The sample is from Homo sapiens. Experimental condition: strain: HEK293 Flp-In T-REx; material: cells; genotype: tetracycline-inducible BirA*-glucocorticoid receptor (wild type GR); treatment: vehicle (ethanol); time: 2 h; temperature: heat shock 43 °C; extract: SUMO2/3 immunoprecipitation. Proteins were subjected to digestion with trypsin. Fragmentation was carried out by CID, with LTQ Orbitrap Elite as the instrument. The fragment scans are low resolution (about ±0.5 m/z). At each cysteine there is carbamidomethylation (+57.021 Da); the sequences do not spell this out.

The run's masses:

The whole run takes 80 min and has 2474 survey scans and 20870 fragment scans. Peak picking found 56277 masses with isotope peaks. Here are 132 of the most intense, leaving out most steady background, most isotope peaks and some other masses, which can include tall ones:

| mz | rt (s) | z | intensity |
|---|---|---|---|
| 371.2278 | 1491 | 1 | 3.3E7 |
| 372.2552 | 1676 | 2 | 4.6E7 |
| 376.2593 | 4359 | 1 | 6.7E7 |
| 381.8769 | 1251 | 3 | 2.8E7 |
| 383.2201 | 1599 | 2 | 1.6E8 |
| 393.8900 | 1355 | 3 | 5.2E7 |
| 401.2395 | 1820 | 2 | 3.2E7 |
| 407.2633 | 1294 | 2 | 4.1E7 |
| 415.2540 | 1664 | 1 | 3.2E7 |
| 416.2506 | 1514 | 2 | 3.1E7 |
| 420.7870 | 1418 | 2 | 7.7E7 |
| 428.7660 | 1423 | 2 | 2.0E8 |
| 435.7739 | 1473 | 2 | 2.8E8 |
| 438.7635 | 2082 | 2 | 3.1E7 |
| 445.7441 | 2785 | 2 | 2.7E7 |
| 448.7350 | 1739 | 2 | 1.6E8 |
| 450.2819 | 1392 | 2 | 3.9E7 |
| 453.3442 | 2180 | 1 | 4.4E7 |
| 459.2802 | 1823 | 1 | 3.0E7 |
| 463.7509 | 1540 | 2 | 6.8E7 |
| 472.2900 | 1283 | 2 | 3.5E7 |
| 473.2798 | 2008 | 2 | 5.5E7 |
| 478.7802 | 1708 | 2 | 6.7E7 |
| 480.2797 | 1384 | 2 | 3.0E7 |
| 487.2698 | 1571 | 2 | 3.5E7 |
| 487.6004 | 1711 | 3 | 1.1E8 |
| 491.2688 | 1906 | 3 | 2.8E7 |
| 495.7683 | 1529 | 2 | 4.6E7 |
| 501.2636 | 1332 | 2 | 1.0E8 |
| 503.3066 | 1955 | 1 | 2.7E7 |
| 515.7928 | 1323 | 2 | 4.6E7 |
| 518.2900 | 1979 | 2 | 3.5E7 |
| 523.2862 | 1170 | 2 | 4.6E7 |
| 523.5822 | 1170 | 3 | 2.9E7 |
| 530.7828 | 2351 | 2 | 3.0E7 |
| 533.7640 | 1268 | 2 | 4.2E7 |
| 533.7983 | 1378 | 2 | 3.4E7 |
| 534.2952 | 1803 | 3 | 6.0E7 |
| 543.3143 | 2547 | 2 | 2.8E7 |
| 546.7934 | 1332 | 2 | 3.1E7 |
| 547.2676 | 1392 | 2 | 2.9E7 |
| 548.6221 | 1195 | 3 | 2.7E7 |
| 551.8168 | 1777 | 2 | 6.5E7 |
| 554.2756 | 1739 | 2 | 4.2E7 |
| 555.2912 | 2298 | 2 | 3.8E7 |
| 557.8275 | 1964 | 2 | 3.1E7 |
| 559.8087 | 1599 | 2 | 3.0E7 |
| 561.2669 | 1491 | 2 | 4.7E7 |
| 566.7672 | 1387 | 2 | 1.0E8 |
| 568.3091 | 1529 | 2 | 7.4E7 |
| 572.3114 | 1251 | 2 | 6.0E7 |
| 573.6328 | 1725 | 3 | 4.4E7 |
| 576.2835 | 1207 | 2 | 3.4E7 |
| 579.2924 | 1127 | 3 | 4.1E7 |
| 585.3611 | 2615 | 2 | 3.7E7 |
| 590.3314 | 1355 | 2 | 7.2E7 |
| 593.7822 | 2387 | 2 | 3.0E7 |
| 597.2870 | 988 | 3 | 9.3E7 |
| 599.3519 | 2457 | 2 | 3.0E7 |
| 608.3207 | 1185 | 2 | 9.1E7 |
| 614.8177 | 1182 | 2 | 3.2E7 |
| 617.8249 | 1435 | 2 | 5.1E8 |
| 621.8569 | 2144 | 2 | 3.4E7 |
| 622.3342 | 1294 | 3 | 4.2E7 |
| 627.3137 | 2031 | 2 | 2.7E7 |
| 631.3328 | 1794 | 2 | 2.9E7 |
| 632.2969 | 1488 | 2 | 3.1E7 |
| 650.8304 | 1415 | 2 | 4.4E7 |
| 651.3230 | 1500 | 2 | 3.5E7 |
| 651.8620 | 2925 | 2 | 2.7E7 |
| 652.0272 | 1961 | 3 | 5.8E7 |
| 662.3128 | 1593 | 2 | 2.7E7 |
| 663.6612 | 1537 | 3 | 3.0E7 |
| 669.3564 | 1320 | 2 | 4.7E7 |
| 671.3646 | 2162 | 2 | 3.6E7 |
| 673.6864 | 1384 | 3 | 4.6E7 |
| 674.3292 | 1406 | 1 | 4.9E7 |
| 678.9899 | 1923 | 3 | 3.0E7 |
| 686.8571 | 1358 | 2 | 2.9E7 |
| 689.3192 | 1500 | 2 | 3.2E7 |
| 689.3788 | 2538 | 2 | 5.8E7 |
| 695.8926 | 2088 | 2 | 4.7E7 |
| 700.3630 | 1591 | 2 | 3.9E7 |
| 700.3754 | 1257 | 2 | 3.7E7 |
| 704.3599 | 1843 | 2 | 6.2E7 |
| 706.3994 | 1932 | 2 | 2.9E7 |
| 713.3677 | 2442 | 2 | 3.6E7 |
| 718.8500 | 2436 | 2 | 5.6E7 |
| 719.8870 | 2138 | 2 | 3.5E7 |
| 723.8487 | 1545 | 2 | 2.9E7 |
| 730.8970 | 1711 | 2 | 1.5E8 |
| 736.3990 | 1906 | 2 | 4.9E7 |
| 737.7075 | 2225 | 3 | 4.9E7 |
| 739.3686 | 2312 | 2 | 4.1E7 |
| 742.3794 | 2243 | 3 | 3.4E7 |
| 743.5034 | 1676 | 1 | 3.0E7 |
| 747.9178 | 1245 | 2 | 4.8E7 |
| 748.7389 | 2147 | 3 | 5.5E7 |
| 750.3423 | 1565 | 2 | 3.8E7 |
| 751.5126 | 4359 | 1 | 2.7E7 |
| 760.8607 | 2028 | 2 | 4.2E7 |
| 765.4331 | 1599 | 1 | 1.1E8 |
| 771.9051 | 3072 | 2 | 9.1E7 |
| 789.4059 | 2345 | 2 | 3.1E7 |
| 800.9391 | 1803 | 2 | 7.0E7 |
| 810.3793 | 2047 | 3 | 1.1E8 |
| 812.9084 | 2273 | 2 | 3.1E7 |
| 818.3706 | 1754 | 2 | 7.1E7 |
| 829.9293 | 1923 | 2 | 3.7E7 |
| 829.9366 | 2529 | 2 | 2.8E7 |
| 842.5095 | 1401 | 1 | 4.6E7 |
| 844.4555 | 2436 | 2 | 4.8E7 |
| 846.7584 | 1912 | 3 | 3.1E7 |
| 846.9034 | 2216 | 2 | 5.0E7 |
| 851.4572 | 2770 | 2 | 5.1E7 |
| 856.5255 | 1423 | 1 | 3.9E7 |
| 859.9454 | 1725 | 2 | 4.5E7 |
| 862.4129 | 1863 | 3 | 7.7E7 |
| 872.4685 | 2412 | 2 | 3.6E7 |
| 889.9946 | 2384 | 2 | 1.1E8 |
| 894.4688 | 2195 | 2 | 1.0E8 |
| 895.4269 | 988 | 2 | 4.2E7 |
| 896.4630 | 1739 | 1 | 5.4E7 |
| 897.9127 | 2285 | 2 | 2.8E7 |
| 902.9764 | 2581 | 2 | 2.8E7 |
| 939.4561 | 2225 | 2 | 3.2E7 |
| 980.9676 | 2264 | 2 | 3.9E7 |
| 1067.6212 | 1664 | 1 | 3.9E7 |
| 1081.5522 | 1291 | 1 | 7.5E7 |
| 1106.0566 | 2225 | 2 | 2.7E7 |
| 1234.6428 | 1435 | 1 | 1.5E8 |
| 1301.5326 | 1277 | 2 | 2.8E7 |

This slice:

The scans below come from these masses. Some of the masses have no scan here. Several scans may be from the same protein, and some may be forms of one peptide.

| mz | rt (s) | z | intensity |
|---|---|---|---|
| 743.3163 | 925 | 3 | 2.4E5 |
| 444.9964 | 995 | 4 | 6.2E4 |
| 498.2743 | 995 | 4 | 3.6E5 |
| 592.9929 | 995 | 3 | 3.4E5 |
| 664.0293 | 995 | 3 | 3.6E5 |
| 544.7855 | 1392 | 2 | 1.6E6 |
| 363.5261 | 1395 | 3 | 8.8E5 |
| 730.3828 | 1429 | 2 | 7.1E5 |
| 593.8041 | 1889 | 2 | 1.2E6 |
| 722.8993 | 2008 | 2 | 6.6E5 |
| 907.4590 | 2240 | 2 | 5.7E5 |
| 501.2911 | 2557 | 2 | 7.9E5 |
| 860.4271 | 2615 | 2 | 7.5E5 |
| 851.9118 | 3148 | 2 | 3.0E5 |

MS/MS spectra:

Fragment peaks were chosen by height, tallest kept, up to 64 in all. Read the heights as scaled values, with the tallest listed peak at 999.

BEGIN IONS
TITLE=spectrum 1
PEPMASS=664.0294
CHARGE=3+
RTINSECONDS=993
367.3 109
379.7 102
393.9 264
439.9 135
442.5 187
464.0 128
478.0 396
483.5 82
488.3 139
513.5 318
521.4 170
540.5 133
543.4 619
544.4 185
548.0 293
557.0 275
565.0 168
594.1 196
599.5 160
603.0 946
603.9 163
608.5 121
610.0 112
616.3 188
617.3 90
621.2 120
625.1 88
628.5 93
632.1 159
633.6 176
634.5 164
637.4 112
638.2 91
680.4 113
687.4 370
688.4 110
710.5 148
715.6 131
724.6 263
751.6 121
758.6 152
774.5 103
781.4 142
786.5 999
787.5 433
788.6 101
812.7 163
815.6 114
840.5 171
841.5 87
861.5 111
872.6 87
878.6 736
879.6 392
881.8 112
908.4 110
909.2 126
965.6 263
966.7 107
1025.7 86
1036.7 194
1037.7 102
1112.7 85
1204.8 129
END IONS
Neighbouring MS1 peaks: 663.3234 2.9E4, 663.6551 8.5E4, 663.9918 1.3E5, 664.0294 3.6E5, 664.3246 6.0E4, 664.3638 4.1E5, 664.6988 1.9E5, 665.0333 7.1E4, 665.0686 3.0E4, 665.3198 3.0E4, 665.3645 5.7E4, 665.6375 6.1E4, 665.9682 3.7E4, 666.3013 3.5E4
Putative peptide: PIRPGQHPAASPTHPSAIR (confidence 90%)
Protein: Kinesin-1 heavy chain (KIF5B, P33176)
Interpreted peaks: 367.3 -> b3, 393.9 -> b7^2+, 439.9 -> y8^2+, 442.5 -> b8^2+, 478.0 -> b9^2+, 513.5 -> b10^2+, 521.4 -> b5, 543.4 -> y5, 544.4 -> y5 iso1, 557.0 -> b11^2+, 603.0 -> y12^2+, 680.4 -> y6, 715.6 -> b14-H2O^2+, 724.6 -> b14^2+, 758.6 -> a7, 781.4 -> y7, 786.5 -> b7, 787.5 -> b7 iso1, 812.7 -> y16^2+, 861.5 -> y8-NH3, 878.6 -> y8, 879.6 -> y8 iso1, 965.6 -> y9, 966.7 -> y9 iso1, 1025.7 -> b10, 1036.7 -> y10, 1037.7 -> y10 iso1, 1112.7 -> b11, 1204.8 -> y12

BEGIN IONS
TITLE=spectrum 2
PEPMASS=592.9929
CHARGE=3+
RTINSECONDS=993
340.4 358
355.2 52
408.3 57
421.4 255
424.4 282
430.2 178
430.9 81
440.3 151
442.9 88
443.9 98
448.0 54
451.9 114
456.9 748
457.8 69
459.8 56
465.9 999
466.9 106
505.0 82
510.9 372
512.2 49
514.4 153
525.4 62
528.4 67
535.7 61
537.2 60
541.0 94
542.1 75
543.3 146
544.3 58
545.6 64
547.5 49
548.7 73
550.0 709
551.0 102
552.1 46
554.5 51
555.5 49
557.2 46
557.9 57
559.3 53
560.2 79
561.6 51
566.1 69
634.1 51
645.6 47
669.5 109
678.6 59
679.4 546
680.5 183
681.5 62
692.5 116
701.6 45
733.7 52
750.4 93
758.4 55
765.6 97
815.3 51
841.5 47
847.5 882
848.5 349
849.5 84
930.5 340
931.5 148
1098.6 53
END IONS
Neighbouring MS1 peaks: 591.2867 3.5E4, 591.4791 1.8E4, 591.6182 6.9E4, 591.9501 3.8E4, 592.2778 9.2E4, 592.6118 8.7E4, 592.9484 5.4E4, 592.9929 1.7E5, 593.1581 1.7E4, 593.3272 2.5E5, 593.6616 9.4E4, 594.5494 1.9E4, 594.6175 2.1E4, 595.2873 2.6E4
Putative peptide: HRQPPAATAPAPAAPAPR (confidence 99%)
Protein: Mastermind-like protein 1 (MAML1, Q92585)
Interpreted peaks: 340.4 -> y7^2+, 424.4 -> y9^2+, 430.2 -> b8^2+, 440.3 -> y4, 456.9 -> b9-H2O^2+, 459.8 -> y10^2+, 465.9 -> b9^2+, 514.4 -> b10^2+, 541.0 -> b11-H2O^2+, 550.0 -> b11^2+, 634.1 -> b13^2+, 669.5 -> b14^2+ or y15-H2O^2+, 678.6 -> y15^2+, 679.4 -> y7, 680.5 -> y7 iso1, 750.4 -> y8, 758.4 -> b7, 841.5 -> b8-H2O, 847.5 -> y9, 848.5 -> y9 iso1, 930.5 -> b9, 931.5 -> b9 iso1, 1098.6 -> b11

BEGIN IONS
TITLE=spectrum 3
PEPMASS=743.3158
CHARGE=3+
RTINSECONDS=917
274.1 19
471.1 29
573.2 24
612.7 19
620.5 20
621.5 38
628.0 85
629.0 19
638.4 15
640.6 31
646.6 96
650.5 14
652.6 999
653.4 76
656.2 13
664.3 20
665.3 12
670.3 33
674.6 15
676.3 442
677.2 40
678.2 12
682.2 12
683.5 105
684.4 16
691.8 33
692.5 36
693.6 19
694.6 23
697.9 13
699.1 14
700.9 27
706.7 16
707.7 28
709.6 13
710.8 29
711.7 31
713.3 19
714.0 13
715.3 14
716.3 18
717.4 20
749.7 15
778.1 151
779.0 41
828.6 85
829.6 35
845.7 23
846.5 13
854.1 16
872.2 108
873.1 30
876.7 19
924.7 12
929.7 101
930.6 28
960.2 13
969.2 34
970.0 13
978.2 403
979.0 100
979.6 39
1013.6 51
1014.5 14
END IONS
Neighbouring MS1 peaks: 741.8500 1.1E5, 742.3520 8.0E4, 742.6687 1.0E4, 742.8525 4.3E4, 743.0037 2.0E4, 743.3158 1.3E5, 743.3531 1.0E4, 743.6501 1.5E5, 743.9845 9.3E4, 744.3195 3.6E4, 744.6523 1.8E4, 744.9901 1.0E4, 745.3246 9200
Putative peptide: SDAPDSTGDQPGLHQDNSSN[Deamidated]GK (confidence 65%); SDAPDSTGDQPGLHQDN[Deamidated]SSNGK (confidence 15%); SDAPDSTGDQPGLHQ[Deamidated]DNSSNGK (confidence 10%)
Protein: Transcription intermediary factor 1-alpha (TRIM24, O15164)
Interpreted peaks for the first candidate: 573.2 -> b6, 621.5 -> b13^2+, 628.0 -> y12^2+, 646.6 -> y19-H2O^3+ or y19-NH3^3+, 652.6 -> y19^3+, 676.3 -> y20^3+, 691.8 -> y13^2+, 778.1 -> y15^2+, 828.6 -> y16^2+, 872.2 -> y17^2+, 929.7 -> y18^2+, 978.2 -> y19^2+

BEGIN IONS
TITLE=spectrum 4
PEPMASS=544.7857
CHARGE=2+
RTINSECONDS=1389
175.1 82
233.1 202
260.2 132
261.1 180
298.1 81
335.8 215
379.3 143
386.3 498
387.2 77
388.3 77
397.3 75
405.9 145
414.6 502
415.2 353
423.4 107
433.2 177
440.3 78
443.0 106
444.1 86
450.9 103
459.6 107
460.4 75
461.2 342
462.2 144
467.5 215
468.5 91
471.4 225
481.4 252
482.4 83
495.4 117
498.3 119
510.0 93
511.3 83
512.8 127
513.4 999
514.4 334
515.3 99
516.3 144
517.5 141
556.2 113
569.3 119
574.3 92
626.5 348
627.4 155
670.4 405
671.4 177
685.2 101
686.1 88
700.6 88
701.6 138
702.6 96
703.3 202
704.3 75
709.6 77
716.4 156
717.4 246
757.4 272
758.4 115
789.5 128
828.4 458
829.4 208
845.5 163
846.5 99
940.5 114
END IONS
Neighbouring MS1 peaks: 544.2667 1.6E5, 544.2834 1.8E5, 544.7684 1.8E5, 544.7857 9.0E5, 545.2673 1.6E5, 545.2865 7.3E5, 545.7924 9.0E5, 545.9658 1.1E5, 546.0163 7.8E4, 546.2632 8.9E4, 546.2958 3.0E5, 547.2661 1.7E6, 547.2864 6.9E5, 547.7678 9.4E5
Putative peptide: FLASHFPNR (confidence 99%)
Protein: Myb-related protein B (MYBL2, P10244)
Interpreted peaks: 175.1 -> y1, 233.1 -> a2, 261.1 -> b2, 335.8 -> y5^2+, 379.3 -> y6^2+, 386.3 -> y3, 387.2 -> y3 iso1, 414.6 -> y7^2+, 471.4 -> y8^2+, 516.3 -> y4-NH3, 670.4 -> y5, 671.4 -> y5 iso1, 703.3 -> b6, 704.3 -> b6 iso1, 757.4 -> y6, 758.4 -> y6 iso1, 828.4 -> y7, 829.4 -> y7 iso1

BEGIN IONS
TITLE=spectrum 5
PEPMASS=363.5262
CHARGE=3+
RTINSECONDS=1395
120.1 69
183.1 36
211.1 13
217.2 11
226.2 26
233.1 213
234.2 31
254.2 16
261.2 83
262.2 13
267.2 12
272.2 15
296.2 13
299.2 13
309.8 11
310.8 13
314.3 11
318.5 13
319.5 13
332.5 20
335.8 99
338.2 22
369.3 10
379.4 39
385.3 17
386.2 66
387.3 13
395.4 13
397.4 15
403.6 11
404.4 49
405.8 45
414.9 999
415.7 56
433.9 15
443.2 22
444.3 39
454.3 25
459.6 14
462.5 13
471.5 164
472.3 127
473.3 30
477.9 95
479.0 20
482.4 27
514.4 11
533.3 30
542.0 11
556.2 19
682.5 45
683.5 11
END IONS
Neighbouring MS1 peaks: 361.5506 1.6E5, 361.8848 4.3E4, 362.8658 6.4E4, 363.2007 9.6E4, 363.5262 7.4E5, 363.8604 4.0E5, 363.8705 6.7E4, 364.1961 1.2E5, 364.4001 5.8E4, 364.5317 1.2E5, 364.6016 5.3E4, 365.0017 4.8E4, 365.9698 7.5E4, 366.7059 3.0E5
Same neutral mass as scan 4, in a different charge state and at about the same time. The peaks in common include scan 4's b2, y3, y5^2+, y6^2+, y7^2+ and y8^2+.
Putative peptide: FLASHFPNR (confidence 99%)
Protein: Myb-related protein B (MYBL2, P10244)
Interpreted peaks: 233.1 -> a2, 261.2 -> b2, 335.8 -> y5^2+, 379.4 -> y6^2+, 386.2 -> y3, 387.3 -> y3 iso1, 405.8 -> y7-H2O^2+, 414.9 -> y7^2+, 471.5 -> y8^2+, 533.3 -> y4

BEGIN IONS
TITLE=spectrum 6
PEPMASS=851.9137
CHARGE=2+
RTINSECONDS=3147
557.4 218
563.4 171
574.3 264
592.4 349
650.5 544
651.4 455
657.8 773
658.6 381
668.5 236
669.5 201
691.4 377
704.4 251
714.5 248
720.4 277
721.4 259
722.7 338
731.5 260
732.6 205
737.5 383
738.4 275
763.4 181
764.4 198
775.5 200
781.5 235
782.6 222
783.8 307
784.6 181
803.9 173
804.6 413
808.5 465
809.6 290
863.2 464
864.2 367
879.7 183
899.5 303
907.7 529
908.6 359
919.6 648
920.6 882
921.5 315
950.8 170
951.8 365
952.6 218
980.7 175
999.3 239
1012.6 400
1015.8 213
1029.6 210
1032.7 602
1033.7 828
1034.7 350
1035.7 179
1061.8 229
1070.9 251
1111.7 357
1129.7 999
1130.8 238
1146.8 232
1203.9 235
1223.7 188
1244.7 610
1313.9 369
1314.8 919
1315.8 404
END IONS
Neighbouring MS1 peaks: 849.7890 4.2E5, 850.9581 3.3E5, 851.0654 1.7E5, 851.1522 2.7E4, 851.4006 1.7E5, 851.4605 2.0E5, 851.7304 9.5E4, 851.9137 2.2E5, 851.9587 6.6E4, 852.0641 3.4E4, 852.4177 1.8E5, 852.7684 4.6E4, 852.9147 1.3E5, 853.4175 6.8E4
Putative peptide: [Gln->pyro-Glu]-QFSIDPDLLVDSENK (confidence 98%)
Protein: a variant or close relative of Heat shock factor protein 2 (HSF2, Q03933)
Interpreted peaks: 557.4 -> b5-NH3, 574.3 -> b5, 592.4 -> y5, 691.4 -> y6, 804.6 -> y7, 899.5 -> b8, 1012.6 -> b9, 1032.7 -> y9, 1111.7 -> b10, 1129.7 -> y10, 1130.8 -> y10 iso1, 1244.7 -> y11

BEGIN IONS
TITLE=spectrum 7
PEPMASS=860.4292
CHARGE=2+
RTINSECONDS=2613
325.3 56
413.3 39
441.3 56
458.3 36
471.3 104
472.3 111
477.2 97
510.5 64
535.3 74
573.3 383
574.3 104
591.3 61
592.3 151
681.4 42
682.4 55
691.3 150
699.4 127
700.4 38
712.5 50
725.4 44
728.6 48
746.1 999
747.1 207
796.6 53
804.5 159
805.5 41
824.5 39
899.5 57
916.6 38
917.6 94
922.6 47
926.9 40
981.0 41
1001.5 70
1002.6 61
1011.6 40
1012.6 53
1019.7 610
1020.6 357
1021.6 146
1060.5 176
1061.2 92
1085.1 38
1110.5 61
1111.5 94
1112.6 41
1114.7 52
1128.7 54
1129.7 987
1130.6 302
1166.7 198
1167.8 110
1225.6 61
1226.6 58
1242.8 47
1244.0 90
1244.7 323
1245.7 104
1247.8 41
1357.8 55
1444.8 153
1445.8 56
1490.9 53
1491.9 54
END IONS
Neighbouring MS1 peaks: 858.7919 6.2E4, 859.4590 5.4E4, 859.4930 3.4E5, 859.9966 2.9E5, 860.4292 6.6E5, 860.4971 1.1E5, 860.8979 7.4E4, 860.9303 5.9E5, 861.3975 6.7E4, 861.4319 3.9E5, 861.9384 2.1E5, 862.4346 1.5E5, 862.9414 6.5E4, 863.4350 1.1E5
Compared with scan 6, the neutral mass is about 17.03 Da heavier. Shared peaks include that scan's y5, y6, y7, y10 and y11. Shifted by that mass: scan 6's b5 to 591.3, b8 to 916.6, b10 to 1128.7.
Putative peptide: QFSIDPDLLVDSENK (confidence 99%)
Protein: a variant or close relative of Heat shock factor protein 2 (HSF2, Q03933)
Interpreted peaks: 458.3 -> b4-H2O, 477.2 -> y4, 573.3 -> b5-H2O, 591.3 -> b5, 592.3 -> y5, 691.3 -> y6, 796.6 -> y14^2+, 804.5 -> y7, 805.5 -> y7 iso1, 916.6 -> b8, 917.6 -> y8, 1011.6 -> b9-H2O, 1012.6 -> b9-NH3, 1111.5 -> y10-H2O or b10-NH3, 1128.7 -> b10, 1129.7 -> y10, 1130.6 -> y10 iso1, 1244.7 -> y11, 1245.7 -> y11 iso1, 1357.8 -> y12, 1444.8 -> y13, 1445.8 -> y13 iso1

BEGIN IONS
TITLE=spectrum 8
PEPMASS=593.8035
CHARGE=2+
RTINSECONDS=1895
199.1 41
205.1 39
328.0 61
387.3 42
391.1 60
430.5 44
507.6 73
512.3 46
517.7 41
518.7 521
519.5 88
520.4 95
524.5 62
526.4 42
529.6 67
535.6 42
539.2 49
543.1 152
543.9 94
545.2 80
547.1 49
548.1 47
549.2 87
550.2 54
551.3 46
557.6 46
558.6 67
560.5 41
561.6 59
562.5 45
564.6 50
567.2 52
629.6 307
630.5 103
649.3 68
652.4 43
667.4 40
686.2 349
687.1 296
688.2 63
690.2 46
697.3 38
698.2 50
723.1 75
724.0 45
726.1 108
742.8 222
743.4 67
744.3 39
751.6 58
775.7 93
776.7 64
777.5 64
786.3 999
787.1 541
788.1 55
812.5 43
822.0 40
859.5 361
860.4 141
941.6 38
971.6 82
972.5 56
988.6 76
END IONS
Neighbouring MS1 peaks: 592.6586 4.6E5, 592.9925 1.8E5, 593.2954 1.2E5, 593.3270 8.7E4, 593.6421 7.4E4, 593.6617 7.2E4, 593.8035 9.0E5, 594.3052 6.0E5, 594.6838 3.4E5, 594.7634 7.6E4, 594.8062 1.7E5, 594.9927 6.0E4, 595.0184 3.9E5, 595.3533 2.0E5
Putative peptide: TPEPLEEFPK (confidence 90%)
Protein: Myb-related protein B (MYBL2, P10244)
Interpreted peaks: 199.1 -> b2, 520.4 -> y4, 667.4 -> b6, 859.5 -> y7, 860.4 -> y7 iso1, 971.6 -> y8-NH3, 972.5 -> y8-NH3 iso1, 988.6 -> y8

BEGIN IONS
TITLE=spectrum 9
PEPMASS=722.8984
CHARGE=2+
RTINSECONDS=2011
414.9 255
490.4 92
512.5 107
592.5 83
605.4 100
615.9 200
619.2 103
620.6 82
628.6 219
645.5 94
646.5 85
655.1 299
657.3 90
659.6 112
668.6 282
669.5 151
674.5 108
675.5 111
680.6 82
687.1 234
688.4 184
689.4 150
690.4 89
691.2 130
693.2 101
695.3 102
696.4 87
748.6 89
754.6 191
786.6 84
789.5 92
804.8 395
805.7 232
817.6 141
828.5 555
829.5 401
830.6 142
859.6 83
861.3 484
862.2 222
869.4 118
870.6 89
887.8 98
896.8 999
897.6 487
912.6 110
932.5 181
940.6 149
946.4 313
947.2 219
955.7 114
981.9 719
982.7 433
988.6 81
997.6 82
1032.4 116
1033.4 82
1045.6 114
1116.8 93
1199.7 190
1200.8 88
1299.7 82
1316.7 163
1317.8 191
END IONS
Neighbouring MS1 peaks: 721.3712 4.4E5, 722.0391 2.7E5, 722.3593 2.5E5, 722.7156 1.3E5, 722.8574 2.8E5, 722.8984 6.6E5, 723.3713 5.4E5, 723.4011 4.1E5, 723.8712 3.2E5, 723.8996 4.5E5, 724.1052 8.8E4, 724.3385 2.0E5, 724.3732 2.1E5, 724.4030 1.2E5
Putative peptide: KSLALDIVDEDVK (confidence 90%)
Protein: Myb-related protein B (MYBL2, P10244)
Interpreted peaks: 490.4 -> y4, 605.4 -> y5, 628.6 -> b6, 817.6 -> y7, 932.5 -> y8, 955.7 -> b9, 1045.6 -> y9, 1116.8 -> y10, 1199.7 -> b11, 1200.8 -> b11 iso1, 1299.7 -> y12-NH3, 1316.7 -> y12

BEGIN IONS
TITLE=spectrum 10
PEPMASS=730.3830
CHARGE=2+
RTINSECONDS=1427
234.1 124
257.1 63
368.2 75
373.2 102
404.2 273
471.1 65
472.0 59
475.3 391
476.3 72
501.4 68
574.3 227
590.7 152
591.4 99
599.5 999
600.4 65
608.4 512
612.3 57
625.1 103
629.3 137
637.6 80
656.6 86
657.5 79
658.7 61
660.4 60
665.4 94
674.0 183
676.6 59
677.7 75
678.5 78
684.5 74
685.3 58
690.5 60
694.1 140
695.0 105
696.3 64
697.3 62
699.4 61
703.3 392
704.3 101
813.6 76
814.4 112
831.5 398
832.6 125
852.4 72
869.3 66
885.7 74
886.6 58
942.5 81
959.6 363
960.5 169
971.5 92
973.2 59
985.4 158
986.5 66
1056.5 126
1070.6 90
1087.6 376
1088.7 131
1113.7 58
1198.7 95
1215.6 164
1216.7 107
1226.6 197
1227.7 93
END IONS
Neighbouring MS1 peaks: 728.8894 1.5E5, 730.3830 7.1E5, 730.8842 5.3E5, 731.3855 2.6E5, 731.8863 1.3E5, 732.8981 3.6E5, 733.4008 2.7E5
Putative peptide: LMQQQQEVAGLSK (confidence 99%)
Protein: Transcription intermediary factor 1-alpha (TRIM24, O15164)
Interpreted peaks: 234.1 -> y2, 373.2 -> b3, 404.2 -> y4, 475.3 -> y5, 476.3 -> y5 iso1, 574.3 -> y6, 599.5 -> y11-H2O^2+, 608.4 -> y11^2+, 612.3 -> b5-NH3, 629.3 -> b5, 674.0 -> y12^2+, 703.3 -> y7, 704.3 -> y7 iso1, 814.4 -> y8-NH3, 831.5 -> y8, 832.6 -> y8 iso1, 869.3 -> b7-NH3, 942.5 -> y9-NH3, 959.6 -> y9, 960.5 -> y9 iso1, 985.4 -> b8, 986.5 -> b8 iso1, 1056.5 -> b9, 1070.6 -> y10-NH3, 1087.6 -> y10, 1088.7 -> y10 iso1, 1113.7 -> b10, 1215.6 -> y11, 1216.7 -> y11 iso1, 1226.6 -> b11, 1227.7 -> b11 iso1

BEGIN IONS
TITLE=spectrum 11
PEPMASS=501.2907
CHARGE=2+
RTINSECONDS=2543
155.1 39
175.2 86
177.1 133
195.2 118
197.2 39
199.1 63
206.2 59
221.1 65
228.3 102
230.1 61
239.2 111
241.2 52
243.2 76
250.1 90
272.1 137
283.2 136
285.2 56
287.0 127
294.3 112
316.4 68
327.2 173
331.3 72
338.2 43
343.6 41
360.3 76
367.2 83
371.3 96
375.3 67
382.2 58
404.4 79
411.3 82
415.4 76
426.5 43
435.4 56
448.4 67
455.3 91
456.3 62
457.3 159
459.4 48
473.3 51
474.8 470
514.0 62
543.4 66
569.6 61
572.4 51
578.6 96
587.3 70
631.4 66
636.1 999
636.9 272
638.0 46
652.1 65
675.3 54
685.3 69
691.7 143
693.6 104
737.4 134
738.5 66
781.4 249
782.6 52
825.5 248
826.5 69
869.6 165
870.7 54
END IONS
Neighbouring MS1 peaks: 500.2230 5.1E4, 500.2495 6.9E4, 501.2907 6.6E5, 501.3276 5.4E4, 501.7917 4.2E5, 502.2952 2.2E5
Putative peptide: no peptide assigned

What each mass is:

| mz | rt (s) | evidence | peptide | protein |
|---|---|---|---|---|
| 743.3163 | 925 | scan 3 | SDAPDSTGDQPGLHQDNSSN[Deamidated]GK (site uncertain) | TRIM24 |
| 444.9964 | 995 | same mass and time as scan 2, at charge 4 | HRQPPAATAPAPAAPAPR | MAML1 |
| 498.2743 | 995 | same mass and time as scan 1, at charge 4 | PIRPGQHPAASPTHPSAIR | KIF5B |
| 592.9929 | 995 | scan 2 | HRQPPAATAPAPAAPAPR | MAML1 |
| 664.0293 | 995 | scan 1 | PIRPGQHPAASPTHPSAIR | KIF5B |
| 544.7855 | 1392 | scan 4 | FLASHFPNR | MYBL2 |
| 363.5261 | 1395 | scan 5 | FLASHFPNR | MYBL2 |
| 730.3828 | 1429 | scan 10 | LMQQQQEVAGLSK | TRIM24 |
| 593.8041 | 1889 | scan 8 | TPEPLEEFPK | MYBL2 |
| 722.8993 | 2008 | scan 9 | KSLALDIVDEDVK | MYBL2 |
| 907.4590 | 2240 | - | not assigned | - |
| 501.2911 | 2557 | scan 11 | not assigned | - |
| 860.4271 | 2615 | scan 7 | QFSIDPDLLVDSENK | a variant or close relative of HSF2 |
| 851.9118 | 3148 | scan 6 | [Gln->pyro-Glu]-QFSIDPDLLVDSENK | a variant or close relative of HSF2 |

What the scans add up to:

- Scans 3 and 10: 2 peptides of Transcription intermediary factor 1-alpha (TRIM24, O15164). These scans cover residues 342-354 and 780-801 of its 1050 residues.
- Scans 4, 5, 8 and 9: 3 peptides of Myb-related protein B (MYBL2, P10244). These scans cover residues 56-64, 266-275 and 584-596 of its 700 residues.